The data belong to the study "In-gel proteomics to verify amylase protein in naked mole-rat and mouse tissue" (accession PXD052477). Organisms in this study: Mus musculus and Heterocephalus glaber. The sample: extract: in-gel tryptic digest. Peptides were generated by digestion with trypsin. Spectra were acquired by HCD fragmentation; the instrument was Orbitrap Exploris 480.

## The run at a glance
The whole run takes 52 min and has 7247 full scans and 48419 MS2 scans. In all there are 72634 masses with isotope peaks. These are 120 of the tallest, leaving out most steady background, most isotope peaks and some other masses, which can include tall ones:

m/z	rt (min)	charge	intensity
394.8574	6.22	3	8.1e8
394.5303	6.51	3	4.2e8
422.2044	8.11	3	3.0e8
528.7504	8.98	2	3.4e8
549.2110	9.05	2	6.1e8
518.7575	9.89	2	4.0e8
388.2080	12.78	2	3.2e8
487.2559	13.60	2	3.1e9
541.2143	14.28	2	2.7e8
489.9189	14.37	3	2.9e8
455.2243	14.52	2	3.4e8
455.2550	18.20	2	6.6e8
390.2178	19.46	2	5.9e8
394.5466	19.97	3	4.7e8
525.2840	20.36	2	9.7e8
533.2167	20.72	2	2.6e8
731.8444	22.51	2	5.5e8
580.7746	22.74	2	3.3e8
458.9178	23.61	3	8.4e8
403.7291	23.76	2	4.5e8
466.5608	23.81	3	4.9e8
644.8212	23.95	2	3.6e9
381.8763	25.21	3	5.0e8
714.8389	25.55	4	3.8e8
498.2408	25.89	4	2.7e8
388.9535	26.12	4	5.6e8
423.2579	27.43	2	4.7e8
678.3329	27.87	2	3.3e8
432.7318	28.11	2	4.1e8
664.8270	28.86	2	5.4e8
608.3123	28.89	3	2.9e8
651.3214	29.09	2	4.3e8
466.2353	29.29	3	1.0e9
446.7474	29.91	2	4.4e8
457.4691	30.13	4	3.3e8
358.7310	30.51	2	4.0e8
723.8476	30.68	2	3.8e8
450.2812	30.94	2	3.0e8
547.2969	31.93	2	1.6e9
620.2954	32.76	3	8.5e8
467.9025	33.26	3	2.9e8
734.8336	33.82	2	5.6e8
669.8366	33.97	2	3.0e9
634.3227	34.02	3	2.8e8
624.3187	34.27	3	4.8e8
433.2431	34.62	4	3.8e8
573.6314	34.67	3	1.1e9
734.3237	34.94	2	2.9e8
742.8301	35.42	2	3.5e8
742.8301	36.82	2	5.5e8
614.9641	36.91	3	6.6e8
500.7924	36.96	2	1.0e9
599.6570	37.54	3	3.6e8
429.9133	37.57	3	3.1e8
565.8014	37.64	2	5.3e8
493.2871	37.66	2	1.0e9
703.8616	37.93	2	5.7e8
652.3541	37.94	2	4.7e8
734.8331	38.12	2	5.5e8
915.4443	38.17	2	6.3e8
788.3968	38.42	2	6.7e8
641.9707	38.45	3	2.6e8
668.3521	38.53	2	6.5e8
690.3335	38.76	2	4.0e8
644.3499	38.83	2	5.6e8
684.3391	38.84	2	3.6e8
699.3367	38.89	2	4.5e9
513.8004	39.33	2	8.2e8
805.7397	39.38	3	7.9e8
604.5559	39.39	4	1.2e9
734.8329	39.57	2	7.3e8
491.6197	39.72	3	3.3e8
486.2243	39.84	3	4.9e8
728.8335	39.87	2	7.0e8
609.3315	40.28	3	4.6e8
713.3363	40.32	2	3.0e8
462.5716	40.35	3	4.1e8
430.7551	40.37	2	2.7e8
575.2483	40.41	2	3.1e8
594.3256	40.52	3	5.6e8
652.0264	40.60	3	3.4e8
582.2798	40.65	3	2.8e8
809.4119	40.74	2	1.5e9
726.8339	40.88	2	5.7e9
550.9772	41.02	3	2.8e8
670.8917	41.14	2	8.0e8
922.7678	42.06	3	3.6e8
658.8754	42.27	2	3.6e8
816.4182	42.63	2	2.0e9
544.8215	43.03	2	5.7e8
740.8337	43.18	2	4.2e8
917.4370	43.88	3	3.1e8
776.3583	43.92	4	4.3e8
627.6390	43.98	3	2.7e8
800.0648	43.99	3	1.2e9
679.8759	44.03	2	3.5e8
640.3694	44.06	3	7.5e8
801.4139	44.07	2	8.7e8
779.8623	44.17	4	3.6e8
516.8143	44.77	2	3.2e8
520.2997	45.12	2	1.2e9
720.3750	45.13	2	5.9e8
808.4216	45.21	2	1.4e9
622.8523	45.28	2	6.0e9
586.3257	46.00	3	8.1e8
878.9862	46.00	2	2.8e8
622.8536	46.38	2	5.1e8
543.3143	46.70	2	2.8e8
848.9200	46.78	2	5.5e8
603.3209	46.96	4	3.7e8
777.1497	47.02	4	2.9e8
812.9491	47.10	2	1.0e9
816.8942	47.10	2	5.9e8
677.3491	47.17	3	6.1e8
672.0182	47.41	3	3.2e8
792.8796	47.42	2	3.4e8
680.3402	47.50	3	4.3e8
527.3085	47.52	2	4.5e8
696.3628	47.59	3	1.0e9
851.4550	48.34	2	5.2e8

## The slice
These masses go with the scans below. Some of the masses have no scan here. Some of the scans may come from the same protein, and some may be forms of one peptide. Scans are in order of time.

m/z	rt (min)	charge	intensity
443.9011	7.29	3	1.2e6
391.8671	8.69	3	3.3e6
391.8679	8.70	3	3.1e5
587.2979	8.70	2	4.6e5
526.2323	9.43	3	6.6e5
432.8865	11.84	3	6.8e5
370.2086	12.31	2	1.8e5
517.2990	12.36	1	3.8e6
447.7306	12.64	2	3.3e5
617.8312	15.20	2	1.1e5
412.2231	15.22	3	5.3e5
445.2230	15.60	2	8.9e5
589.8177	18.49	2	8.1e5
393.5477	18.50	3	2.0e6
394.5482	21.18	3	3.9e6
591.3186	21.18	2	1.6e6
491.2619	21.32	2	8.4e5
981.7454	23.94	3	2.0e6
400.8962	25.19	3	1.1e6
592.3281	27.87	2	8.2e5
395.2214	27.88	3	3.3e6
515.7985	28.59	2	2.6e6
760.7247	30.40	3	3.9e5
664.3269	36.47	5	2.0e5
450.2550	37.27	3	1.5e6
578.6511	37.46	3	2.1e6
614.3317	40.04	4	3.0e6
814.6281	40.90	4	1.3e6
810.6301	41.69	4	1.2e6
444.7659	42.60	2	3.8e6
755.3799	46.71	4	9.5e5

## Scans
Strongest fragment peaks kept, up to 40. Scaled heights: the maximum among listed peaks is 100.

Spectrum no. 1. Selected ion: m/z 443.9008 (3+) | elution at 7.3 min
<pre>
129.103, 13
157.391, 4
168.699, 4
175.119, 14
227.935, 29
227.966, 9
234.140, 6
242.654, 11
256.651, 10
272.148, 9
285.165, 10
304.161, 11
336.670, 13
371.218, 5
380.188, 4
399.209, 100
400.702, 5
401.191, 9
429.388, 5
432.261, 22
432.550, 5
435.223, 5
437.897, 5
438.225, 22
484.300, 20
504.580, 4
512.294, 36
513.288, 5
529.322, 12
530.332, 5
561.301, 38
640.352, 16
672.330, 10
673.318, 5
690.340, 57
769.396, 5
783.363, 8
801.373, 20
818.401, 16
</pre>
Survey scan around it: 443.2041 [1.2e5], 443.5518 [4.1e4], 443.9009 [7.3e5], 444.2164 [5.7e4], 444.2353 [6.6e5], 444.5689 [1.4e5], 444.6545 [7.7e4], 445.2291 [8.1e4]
Ranked matches:
  RQNLQEEKER	99%
Protein: FAS-associated factor 2 (Faf2, Q3TDN2, Mus musculus)
Assigned peaks:
175.119 y1
304.161 y2
432.261 y3
561.301 y4
690.340 y5
818.401 y6
285.165 b2
399.209 b3
512.294 b4
256.651 b4^2+
640.352 b5
769.396 b6
272.148 y4-18^2+
672.330 y5-18
673.318 y5-17
336.670 y5-18^2+
801.373 y6-17
400.702 y6-18^2+
401.191 y6-17^2+
371.218 a3
484.300 a4
437.897 parent-18^3+
438.225 parent-17^3+

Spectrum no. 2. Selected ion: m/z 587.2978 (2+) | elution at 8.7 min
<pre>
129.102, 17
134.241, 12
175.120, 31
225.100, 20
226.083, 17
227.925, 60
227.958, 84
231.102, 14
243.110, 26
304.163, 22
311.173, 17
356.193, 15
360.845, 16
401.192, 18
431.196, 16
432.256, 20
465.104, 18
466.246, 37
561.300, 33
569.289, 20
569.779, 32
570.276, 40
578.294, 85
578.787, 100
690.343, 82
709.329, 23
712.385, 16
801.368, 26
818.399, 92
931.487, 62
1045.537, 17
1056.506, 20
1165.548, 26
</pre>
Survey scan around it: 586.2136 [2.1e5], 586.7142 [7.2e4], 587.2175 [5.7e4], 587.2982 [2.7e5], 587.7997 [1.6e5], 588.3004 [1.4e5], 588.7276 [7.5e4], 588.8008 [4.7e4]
Relative to scan 1, the neutral mass is about 156.10 Da lighter. The peaks in common include scan 1's y1, y2, y3, y4, y5 and y6. Shifted by that mass: that scan's b3 to 243.110 (b2 here), b4 to 356.193 (b3 here).
Ranked matches:
  QNLQEEKER	99%
Protein: FAS-associated factor 2 (Faf2, Q3TDN2, Mus musculus)
Assigned peaks:
175.120 y1
304.163 y2
432.256 y3
561.300 y4
690.343 y5
818.399 y6
931.487 y7
466.246 y7^2+
1045.537 y8
243.110 b2
356.193 b3
801.368 y6-17
401.192 y6-17^2+
225.100 b2-18
226.083 b2-17
578.294 parent-18^2+
578.787 parent-17^2+

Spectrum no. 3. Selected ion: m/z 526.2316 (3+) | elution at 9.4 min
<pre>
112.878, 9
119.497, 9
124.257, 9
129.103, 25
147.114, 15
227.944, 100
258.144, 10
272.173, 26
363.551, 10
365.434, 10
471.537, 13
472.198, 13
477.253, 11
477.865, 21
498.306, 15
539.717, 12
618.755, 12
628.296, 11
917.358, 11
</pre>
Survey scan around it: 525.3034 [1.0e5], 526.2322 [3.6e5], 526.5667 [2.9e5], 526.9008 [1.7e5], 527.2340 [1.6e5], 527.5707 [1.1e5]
Ranked matches: unassigned

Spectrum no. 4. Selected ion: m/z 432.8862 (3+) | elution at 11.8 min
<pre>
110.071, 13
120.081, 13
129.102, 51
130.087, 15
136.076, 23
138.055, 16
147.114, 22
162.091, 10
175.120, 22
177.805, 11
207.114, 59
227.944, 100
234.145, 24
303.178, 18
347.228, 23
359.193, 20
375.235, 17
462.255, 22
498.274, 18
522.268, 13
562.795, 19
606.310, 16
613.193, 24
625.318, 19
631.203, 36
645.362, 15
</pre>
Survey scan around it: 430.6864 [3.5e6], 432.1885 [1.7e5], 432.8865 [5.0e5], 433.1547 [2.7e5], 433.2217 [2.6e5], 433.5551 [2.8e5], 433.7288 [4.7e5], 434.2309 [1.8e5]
Ranked matches:
  KGNKEDYDLSK	95%
Protein: Secretogranin-3 (Scg3, P47867, Mus musculus)
Assigned peaks:
147.114 y1
234.145 y2
347.228 y3
462.255 y4
625.318 y5
129.102 y1-18
130.087 y1-17
136.076 Y immonium

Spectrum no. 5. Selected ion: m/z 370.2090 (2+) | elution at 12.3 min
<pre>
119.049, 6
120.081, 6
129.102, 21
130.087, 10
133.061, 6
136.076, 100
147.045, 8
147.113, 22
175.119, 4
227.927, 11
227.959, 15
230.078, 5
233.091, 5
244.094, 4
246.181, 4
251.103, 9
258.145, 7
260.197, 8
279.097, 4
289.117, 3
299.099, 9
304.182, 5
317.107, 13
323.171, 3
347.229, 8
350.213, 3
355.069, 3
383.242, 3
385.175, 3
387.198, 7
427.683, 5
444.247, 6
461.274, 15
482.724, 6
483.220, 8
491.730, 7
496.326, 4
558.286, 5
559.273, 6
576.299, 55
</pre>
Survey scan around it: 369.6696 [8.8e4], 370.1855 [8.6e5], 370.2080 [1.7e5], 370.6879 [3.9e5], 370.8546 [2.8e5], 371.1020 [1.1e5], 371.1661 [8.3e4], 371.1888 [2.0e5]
Ranked matches: no reliable match

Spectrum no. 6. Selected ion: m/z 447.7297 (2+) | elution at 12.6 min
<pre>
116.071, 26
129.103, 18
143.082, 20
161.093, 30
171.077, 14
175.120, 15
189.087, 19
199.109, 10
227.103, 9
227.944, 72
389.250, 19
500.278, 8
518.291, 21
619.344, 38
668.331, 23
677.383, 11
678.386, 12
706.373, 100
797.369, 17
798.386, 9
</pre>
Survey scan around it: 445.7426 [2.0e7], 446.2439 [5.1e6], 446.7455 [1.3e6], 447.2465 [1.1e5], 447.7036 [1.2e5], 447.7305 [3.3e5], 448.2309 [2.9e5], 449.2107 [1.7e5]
Ranked matches:
  STSTETLR	99%
Protein: DALR anticodon-binding domain-containing protein 3 (Dalrd3, Q6PJN8, Mus musculus)
Assigned peaks:
175.120 y1
389.250 y3
518.291 y4
619.344 y5
706.373 y6
189.087 b2
500.278 y4-18
171.077 b2-18
161.093 a2

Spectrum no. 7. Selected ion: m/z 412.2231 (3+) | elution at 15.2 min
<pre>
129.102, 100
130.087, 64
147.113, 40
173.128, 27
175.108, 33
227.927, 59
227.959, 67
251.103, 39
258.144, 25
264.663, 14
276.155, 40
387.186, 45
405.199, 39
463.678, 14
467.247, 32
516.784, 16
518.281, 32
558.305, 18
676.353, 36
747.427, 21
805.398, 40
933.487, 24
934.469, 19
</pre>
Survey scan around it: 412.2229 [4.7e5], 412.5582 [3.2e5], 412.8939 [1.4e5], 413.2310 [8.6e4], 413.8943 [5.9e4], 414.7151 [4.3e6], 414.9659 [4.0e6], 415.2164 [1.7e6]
Ranked matches:
  TTVKESAIEEK	99%
Protein: Dynactin subunit 2 (DCTN2, G5BED0, Heterocephalus glaber)
Assigned peaks:
147.113 y1
276.155 y2
405.199 y3
518.281 y4
676.353 y6
805.398 y7
933.487 y8
467.247 y8^2+
516.784 y9^2+
129.102 y1-18
130.087 y1-17
258.144 y2-18
387.186 y3-18
558.305 y10-18^2+
175.108 a2

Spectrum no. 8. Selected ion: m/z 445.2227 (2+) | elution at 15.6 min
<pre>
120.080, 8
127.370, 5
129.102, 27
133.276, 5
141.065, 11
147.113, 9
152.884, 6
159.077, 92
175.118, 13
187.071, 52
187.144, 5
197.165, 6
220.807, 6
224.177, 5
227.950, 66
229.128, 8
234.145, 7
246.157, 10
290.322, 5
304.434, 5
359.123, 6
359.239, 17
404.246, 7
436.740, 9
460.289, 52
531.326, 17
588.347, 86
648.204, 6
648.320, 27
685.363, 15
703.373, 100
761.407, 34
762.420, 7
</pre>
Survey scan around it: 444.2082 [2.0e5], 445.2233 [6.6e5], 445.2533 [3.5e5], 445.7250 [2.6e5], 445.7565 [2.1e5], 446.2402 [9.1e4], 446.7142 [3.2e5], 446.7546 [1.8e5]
Ranked matches:
  DADGATLAR	99%
Protein: Alpha-internexin (Ina, A0AAX6Q651, Heterocephalus glaber)
Assigned peaks:
175.118 y1
246.157 y2
359.239 y3
460.289 y4
531.326 y5
588.347 y6
703.373 y7
187.071 b2
359.123 b4
229.128 y2-17
685.363 y7-18
159.077 a2

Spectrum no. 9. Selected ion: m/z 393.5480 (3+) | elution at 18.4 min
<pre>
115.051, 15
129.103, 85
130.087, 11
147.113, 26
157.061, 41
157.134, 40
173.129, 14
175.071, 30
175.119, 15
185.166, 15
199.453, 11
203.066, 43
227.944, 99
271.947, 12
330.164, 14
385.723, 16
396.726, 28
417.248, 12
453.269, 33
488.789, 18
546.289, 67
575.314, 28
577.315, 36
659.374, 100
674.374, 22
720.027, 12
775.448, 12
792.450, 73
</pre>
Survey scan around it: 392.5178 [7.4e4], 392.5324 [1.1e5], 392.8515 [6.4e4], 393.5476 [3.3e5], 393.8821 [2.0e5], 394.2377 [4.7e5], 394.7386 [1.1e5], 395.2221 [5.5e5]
Ranked matches:
  SDAISKSELTK	99%
Protein: Septin (Sept6, A0AAX6QDF8, Heterocephalus glaber)
Assigned peaks:
147.113 y1
577.315 y5
792.450 y7
396.726 y7^2+
453.269 y8^2+
488.789 y9^2+
203.066 b2
129.103 y1-18
130.087 y1-17
175.071 a2
330.164 int. SEL

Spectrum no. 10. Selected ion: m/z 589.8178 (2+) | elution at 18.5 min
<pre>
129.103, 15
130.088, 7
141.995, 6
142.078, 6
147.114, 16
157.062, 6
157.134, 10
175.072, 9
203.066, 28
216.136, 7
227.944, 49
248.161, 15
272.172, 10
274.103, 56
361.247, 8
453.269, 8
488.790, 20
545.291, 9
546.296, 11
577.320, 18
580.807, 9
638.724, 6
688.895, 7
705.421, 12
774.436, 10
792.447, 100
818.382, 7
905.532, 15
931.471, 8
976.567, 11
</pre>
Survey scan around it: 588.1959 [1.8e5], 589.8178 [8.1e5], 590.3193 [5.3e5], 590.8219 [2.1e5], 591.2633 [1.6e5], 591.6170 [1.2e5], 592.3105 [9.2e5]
The same neutral mass as scan 9, in a different charge state and at about the same time. The peaks in common include scan 9's b2, y1, y5, y7, y8^2+ and y9^2+.
Ranked matches:
  SDAISKSELTK	99%
Protein: Septin (Sept6, A0AAX6QDF8, Heterocephalus glaber)
Assigned peaks:
147.114 y1
248.161 y2
361.247 y3
577.320 y5
705.421 y6
792.447 y7
905.532 y8
453.269 y8^2+
976.567 y9
488.790 y9^2+
546.296 y10^2+
203.066 b2
274.103 b3
818.382 b8
931.471 b9
129.103 y1-18
130.088 y1-17
774.436 y7-18
175.072 a2
580.807 parent-18^2+
216.136 int. SK

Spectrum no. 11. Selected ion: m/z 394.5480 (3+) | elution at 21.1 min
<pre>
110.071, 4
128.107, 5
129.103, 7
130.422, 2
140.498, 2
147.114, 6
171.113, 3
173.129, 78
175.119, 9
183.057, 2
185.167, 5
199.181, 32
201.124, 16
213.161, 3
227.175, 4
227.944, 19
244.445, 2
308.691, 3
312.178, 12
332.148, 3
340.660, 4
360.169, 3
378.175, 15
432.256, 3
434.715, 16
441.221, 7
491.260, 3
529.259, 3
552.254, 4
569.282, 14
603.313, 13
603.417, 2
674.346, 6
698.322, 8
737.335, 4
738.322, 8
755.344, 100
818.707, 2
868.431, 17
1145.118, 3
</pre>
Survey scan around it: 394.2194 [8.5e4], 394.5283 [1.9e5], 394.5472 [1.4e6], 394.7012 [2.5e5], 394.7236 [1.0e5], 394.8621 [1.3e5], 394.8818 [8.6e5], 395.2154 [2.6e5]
Ranked matches:
  TVIIGEQEHR	99%
Protein: Caytaxin (Atcay, Q8BHE3, Mus musculus)
Assigned peaks:
175.119 y1
312.178 y2
441.221 y3
569.282 y4
698.322 y5
755.344 y6
378.175 y6^2+
868.431 y7
434.715 y7^2+
491.260 y8^2+
201.124 b2
552.254 y4-17
340.660 y5-18^2+
737.335 y6-18
738.322 y6-17
173.129 a2
171.113 int. IG
185.167 int. VI-28
199.181 int. II-28
213.161 int. VI
227.175 int. II
110.071 H immonium

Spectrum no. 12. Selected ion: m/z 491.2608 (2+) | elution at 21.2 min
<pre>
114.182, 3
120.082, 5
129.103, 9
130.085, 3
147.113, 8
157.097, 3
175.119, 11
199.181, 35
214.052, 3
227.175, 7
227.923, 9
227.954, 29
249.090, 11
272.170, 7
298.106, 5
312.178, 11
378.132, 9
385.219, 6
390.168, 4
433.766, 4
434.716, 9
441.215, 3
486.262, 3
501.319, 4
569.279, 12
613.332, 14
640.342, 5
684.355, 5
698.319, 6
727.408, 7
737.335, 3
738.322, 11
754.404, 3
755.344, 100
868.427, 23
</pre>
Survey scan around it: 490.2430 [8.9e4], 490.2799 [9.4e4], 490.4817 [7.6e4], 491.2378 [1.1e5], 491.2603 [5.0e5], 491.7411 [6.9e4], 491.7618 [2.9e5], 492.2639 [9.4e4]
Against scan 11, this peptide measures about 200.12 Da lighter. Shared peaks include scan 11's y1, y2, y3, y4, y5, y6, y7 and y7^2+.
Ranked matches:
  IIGEQEHR	99%
Protein: Caytaxin (Atcay, Q8BHE3, Mus musculus)
Assigned peaks:
175.119 y1
312.178 y2
441.215 y3
569.279 y4
698.319 y5
755.344 y6
868.427 y7
434.716 y7^2+
227.175 b2
737.335 y6-18
738.322 y6-17
199.181 a2

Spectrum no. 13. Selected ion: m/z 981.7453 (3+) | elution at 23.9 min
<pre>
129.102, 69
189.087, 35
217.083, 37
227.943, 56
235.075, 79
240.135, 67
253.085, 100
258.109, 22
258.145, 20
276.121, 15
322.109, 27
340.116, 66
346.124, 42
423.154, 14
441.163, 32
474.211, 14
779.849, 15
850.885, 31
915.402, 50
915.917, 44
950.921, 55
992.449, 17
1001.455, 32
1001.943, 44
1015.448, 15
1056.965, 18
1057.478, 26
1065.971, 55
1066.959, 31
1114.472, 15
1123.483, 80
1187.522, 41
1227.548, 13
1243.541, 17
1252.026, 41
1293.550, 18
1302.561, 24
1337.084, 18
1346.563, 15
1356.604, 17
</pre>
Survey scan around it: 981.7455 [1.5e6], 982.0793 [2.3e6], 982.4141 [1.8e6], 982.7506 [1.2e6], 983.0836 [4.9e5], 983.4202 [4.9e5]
Ranked matches:
  SEEKPETVEEEDRAAEATEDQETSM(+15.99)S	99%
Protein: Caytaxin (Atcay, Q8BHE3, Mus musculus)
Assigned peaks:
253.085 y2
340.116 y3
441.163 y4
217.083 b2
346.124 b3
474.211 b4
779.849 b13^2+
850.885 b15^2+
915.402 b16^2+
950.921 b17^2+
1001.455 b18^2+
1065.971 b19^2+
1123.483 b20^2+
1187.522 b21^2+
1252.026 b22^2+
1302.561 b23^2+
235.075 y2-18
276.121 y3-64
322.109 y3-18
423.154 y4-18
992.449 b18-18^2+
1056.965 b19-18^2+
1114.472 b20-18^2+
1243.541 b22-17^2+
1293.550 b23-18^2+
1337.084 b24-18^2+
189.087 a2
240.135 int. EK-18
258.109 int. QE
258.145 int. EK

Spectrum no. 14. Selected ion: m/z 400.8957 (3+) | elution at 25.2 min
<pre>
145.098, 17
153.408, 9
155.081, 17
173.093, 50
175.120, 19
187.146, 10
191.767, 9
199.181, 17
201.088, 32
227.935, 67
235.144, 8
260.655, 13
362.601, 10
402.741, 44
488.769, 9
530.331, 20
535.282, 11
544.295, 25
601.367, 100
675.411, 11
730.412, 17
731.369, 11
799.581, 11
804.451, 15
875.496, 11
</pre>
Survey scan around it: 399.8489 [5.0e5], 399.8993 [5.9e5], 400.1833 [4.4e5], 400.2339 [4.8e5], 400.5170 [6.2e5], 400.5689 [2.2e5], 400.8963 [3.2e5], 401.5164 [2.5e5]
Ranked matches: unknown

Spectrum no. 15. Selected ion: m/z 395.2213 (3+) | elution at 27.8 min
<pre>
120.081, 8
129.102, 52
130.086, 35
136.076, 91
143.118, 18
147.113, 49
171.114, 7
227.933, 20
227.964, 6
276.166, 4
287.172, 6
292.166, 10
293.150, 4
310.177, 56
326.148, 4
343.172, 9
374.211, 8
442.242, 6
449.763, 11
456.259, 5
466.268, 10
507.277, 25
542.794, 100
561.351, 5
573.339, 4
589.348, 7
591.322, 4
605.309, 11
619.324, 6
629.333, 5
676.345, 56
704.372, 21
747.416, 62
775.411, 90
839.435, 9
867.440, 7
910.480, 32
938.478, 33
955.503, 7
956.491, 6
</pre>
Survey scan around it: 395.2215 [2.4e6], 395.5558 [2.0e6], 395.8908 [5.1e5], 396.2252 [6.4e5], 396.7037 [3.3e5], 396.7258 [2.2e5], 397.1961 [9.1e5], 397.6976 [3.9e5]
Ranked matches:
  VADRLYGVYK	99%
Protein: Sorting nexin-4 (Snx4, Q91YJ2, Mus musculus)
Assigned peaks:
147.113 y1
310.177 y2
466.268 y4
629.333 y5
449.763 y7^2+
507.277 y8^2+
542.794 y9^2+
171.114 b2
442.242 b4
775.411 b7
129.102 y1-18
130.086 y1-17
292.166 y2-18
293.150 y2-17
143.118 a2
747.416 a7
343.172 int. ADR
456.259 int. ADRL
136.076 Y immonium

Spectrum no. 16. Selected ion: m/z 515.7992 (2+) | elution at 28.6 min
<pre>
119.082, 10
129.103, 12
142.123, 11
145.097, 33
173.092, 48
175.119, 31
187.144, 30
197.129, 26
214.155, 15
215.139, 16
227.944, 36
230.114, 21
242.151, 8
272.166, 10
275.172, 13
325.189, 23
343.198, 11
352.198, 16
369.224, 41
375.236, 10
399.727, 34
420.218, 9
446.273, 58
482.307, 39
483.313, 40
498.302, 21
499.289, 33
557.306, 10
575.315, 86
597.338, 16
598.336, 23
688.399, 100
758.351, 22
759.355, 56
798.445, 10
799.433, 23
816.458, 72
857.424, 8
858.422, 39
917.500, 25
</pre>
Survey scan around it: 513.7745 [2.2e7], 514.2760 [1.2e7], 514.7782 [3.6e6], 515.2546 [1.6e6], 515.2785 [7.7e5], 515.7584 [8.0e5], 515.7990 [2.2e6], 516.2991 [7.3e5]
Ranked matches:
  LTQLEATVR	99%
Protein: Dynactin subunit 2 (DCTN2, G5BED0, Heterocephalus glaber)
Assigned peaks:
175.119 y1
375.236 y3
446.273 y4
575.315 y5
688.399 y6
816.458 y7
917.500 y8
215.139 b2
343.198 b3
557.306 y5-18
798.445 y7-18
799.433 y7-17
399.727 y7-18^2+
197.129 b2-18
325.189 b3-18
187.144 a2
145.097 int. AT-28
173.092 int. AT
214.155 int. QL-28
230.114 int. TQ
242.151 int. QL

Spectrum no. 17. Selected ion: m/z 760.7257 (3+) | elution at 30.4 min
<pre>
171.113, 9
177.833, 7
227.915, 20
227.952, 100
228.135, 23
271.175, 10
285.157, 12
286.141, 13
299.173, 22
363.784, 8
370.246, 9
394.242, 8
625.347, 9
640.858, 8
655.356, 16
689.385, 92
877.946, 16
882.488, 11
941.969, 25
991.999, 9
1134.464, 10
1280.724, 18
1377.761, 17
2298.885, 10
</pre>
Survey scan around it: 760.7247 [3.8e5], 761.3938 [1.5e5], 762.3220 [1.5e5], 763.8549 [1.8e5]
Ranked matches:
  LGGAVEDSSSPPSTLNLSGAHRK	90%
Protein: Caytaxin (Atcay, Q8BHE3, Mus musculus)
Assigned peaks:
882.488 y8
1280.724 y12
640.858 y12^2+
1377.761 y13
689.385 y13^2+
941.969 y18^2+
171.113 b2
228.135 b3
299.173 b4
271.175 a4
285.157 int. GGAV
286.141 int. PST

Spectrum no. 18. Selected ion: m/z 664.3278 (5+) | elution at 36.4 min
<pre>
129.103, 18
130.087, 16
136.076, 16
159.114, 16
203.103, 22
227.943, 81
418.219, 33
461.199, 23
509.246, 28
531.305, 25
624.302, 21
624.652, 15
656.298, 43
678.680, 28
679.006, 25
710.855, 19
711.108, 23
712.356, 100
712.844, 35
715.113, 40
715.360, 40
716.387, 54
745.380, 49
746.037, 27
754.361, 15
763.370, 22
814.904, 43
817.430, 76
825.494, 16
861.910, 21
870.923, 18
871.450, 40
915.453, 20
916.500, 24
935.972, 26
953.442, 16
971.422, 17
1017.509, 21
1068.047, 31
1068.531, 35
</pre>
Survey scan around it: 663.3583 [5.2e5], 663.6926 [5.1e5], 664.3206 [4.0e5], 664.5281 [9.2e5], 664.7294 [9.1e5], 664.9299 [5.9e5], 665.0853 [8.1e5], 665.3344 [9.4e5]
Ranked matches:
  TTSGNPPDSNLVTYELHSRPEQDKFSQAAK	90%
Protein: Dynactin subunit 2 (DCTN2, G5BED0, Heterocephalus glaber)
Assigned peaks:
814.904 y14^2+
871.450 y15^2+
935.972 y16^2+
1017.509 y17^2+
678.680 y17^3+
1068.047 y18^2+
712.356 y18^3+
745.380 y19^3+
203.103 b2
461.199 b5
971.422 b10
129.103 y1-18
130.087 y1-17
624.302 int. PPDSNL
136.076 Y immonium
Likely interfering peptide: SQHQTKEEQSQITSQVTGQIGWR/4 at m/z 664.83, with y3 418.219, y4 531.305, y6 716.387, y7 817.430, y8 916.500

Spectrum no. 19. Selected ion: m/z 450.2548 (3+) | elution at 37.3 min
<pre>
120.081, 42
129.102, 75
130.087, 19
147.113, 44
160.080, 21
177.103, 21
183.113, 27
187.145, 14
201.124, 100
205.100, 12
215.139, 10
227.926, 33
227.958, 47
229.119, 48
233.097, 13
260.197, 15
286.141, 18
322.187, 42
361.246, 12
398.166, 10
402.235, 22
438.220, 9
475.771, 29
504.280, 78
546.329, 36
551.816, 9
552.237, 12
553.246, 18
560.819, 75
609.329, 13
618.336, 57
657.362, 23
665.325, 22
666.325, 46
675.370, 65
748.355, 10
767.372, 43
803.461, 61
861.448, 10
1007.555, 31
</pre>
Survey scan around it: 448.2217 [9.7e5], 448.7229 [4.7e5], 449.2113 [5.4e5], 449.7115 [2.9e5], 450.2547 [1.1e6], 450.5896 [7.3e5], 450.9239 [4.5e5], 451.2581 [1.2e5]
Ranked matches:
  LDLGFKEGQTIK	99%
Protein: Adaptin ear-binding coat-associated protein 1 (Necap1, Q9CR95, Mus musculus)
Assigned peaks:
147.113 y1
260.197 y2
361.246 y3
546.329 y5
675.370 y6
803.461 y7
402.235 y7^2+
475.771 y8^2+
1007.555 y9
504.280 y9^2+
560.819 y10^2+
618.336 y11^2+
229.119 b2
129.102 y1-18
130.087 y1-17
551.816 y10-18^2+
609.329 y11-18^2+
657.362 b6-17
201.124 a2
187.145 int. TI-28
215.139 int. TI
286.141 int. DLG
120.081 F immonium

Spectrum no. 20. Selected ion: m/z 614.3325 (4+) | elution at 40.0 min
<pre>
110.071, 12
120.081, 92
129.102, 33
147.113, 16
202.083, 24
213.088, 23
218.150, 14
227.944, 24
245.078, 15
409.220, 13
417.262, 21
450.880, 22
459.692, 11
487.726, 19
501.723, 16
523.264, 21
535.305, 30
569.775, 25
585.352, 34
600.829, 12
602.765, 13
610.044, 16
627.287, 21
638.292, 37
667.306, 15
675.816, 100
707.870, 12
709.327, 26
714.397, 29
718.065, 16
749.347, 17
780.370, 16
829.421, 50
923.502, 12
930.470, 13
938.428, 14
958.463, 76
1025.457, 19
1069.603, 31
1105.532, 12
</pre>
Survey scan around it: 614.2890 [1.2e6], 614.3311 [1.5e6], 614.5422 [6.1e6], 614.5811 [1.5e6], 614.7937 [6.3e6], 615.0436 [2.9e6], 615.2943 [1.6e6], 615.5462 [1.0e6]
Ranked matches: not identified

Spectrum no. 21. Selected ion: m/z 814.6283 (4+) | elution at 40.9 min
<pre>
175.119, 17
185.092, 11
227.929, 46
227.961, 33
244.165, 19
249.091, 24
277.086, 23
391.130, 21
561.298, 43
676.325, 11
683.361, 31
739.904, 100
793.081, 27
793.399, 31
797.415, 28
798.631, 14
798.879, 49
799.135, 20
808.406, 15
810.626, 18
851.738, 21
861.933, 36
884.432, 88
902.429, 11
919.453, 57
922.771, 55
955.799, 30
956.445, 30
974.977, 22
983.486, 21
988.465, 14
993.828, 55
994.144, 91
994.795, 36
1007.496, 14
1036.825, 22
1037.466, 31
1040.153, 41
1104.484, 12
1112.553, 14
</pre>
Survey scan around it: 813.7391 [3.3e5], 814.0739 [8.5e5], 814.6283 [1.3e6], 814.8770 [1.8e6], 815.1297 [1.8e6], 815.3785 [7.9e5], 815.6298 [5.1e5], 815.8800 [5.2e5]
Ranked matches:
  M(+15.99)ENVDVRDEWQDEDLPRPLPEDTGVER	99%
Protein: Caytaxin (Atcay, Q8BHE3, Mus musculus)
Assigned peaks:
175.119 y1
561.298 y5
676.325 y6
902.429 y8
1112.553 y10
683.361 y12^2+
739.904 y13^2+
797.415 y14^2+
861.933 y15^2+
919.453 y16^2+
983.486 y17^2+
884.432 y22^3+
922.771 y23^3+
955.799 y24^3+
1036.825 y26^3+
277.086 b2
391.130 b3
1104.484 b9
974.977 y17-17^2+
249.091 a2
798.631 parent-64^4+
798.879 parent-64^4+ M+1
799.135 parent-64^4+ M+2

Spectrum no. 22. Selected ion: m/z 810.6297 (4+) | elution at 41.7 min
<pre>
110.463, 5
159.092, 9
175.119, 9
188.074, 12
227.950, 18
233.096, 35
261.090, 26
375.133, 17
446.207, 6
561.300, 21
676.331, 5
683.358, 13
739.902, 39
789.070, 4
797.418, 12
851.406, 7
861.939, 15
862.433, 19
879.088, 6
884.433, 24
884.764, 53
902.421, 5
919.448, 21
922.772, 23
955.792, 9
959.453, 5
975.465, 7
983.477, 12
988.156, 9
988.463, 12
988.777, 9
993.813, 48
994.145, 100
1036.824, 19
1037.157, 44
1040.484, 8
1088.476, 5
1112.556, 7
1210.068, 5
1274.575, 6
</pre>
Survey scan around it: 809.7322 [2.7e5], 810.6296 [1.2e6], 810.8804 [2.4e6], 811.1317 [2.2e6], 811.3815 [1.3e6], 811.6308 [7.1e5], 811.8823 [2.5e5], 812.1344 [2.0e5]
Against scan 21, the neutral mass is about 15.99 Da lighter. The peaks in common include that scan's y14^2+, y15^2+, y16^2+, y17^2+, y22^3+, y23^3+, y24^3+ and y26^3+. Shifted by that mass: scan 21's b2 to 261.090, b3 to 375.133, b9 to 1088.476.
Ranked matches:
  MENVDVRDEWQDEDLPRPLPEDTGVER	99%
Protein: Caytaxin (Atcay, Q8BHE3, Mus musculus)
Assigned peaks:
175.119 y1
561.300 y5
676.331 y6
902.421 y8
1112.556 y10
683.358 y12^2+
739.902 y13^2+
797.418 y14^2+
861.939 y15^2+
919.448 y16^2+
983.477 y17^2+
851.406 y21^3+
884.433 y22^3+
922.772 y23^3+
955.792 y24^3+
993.813 y25^3+
1036.824 y26^3+
261.090 b2
375.133 b3
1088.476 b9
233.096 a2
159.092 W immonium
862.433 y15^2+ M+1
884.764 y22^3+ M+1
994.145 y25^3+ M+1
1037.157 y26^3+ M+1

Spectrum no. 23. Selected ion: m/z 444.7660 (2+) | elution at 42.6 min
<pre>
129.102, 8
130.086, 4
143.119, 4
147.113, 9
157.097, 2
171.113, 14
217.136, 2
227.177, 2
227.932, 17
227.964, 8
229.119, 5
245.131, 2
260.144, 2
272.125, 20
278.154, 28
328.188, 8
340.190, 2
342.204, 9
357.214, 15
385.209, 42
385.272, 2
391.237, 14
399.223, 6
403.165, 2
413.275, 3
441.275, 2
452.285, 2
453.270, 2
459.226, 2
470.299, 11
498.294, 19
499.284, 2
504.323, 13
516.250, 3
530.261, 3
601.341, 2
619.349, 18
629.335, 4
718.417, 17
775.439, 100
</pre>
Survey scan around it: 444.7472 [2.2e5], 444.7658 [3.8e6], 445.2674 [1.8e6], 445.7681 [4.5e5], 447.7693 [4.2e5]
Ranked matches:
  IGVDLIMK	99%
Protein: Eukaryotic translation initiation factor 3 subunit F (Eif3f, Q9DCH4, Mus musculus)
Assigned peaks:
147.113 y1
278.154 y2
391.237 y3
504.323 y4
619.349 y5
718.417 y6
775.439 y7
171.113 b2
385.209 b4
498.294 b5
129.102 y1-18
130.086 y1-17
260.144 y2-18
601.341 y5-18
143.119 a2
357.214 a4
470.299 a5
157.097 int. GV
217.136 int. IM-28
227.177 int. LI
229.119 int. DL
245.131 int. IM
272.125 int. GVD
328.188 int. VDL
342.204 int. DLI

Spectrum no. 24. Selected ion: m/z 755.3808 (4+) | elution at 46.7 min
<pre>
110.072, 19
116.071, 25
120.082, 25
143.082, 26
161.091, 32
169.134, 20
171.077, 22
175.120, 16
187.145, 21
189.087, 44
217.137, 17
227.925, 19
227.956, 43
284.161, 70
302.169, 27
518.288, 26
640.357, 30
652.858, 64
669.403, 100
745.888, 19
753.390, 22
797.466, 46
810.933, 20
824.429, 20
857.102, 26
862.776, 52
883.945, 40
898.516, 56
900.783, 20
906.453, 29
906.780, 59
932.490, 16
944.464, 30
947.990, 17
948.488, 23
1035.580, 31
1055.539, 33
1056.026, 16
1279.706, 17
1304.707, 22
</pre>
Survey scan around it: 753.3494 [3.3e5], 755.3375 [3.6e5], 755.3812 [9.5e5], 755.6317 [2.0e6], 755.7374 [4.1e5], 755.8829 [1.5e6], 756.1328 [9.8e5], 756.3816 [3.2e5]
Ranked matches:
  STLMDTLFNTKFEGEPATHTQPGVQLR	99%
Protein: Septin (Sept6, A0AAX6QDF8, Heterocephalus glaber)
Assigned peaks:
175.120 y1
669.403 y6
797.466 y7
898.516 y8
1035.580 y9
518.288 y9^2+
1304.707 y12
652.858 y12^2+
745.888 y14^2+
883.945 y16^2+
947.990 y17^2+
1055.539 y19^2+
824.429 y22^3+
862.776 y23^3+
906.453 y24^3+
189.087 b2
302.169 b3
171.077 b2-18
284.161 b3-18
161.091 a2
110.072 H immonium
120.082 F immonium
906.780 y24^3+ M+1
948.488 y17^2+ M+1

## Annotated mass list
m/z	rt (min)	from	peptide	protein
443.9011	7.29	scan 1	RQNLQEEKER	Faf2
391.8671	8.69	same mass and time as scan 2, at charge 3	QNLQEEKER	Faf2
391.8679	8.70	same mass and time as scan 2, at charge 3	QNLQEEKER	Faf2
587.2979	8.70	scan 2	QNLQEEKER	Faf2
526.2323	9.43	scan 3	unknown	-
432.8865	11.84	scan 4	KGNKEDYDLSK	Scg3
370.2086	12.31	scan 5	unknown	-
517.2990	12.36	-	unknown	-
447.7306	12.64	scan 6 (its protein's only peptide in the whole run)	STSTETLR	Dalrd3 (rests on one peptide)
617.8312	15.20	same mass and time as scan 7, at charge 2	TTVKESAIEEK	DCTN2
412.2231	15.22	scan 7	TTVKESAIEEK	DCTN2
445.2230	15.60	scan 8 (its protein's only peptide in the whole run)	DADGATLAR	Ina (rests on one peptide)
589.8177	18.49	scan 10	SDAISKSELTK	Sept6
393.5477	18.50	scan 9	SDAISKSELTK	Sept6
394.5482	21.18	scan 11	TVIIGEQEHR	Atcay
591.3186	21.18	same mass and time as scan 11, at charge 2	TVIIGEQEHR	Atcay
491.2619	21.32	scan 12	IIGEQEHR	Atcay
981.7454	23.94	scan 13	SEEKPETVEEEDRAAEATEDQETSM(+15.99)S	Atcay
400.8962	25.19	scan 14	unknown	-
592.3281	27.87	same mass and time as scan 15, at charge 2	VADRLYGVYK	Snx4
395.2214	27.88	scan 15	VADRLYGVYK	Snx4
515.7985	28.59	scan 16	LTQLEATVR	DCTN2
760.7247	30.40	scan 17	LGGAVEDSSSPPSTLNLSGAHRK	Atcay
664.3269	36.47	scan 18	TTSGNPPDSNLVTYELHSRPEQDKFSQAAK	DCTN2
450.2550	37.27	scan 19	LDLGFKEGQTIK	Necap1
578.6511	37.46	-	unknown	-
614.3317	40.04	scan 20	unknown	-
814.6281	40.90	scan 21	M(+15.99)ENVDVRDEWQDEDLPRPLPEDTGVER	Atcay
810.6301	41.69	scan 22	MENVDVRDEWQDEDLPRPLPEDTGVER	Atcay
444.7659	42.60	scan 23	IGVDLIMK	Eif3f
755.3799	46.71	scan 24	STLMDTLFNTKFEGEPATHTQPGVQLR	Sept6

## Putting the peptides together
- Scans 1 and 2: 2 peptides of FAS-associated factor 2 (Faf2, Q3TDN2, Mus musculus). These scans cover residues 336-345 of its 445 residues.
- Scans 7, 16 and 18: 3 peptides of Dynactin subunit 2 (DCTN2, G5BED0, Heterocephalus glaber). These scans cover residues 122-132, 195-224 and 232-240 of its 402 residues.
- Scans 9, 10 and 24: 2 peptides of Septin (Sept6, A0AAX6QDF8, Heterocephalus glaber). These scans cover residues 56-82 and 186-196 of its 434 residues.
- Scans 11, 12, 13, 17, 21 and 22: 5 peptides of Caytaxin (Atcay, Q8BHE3, Mus musculus). These scans cover residues 10-59, 156-165 and 347-372 of its 372 residues.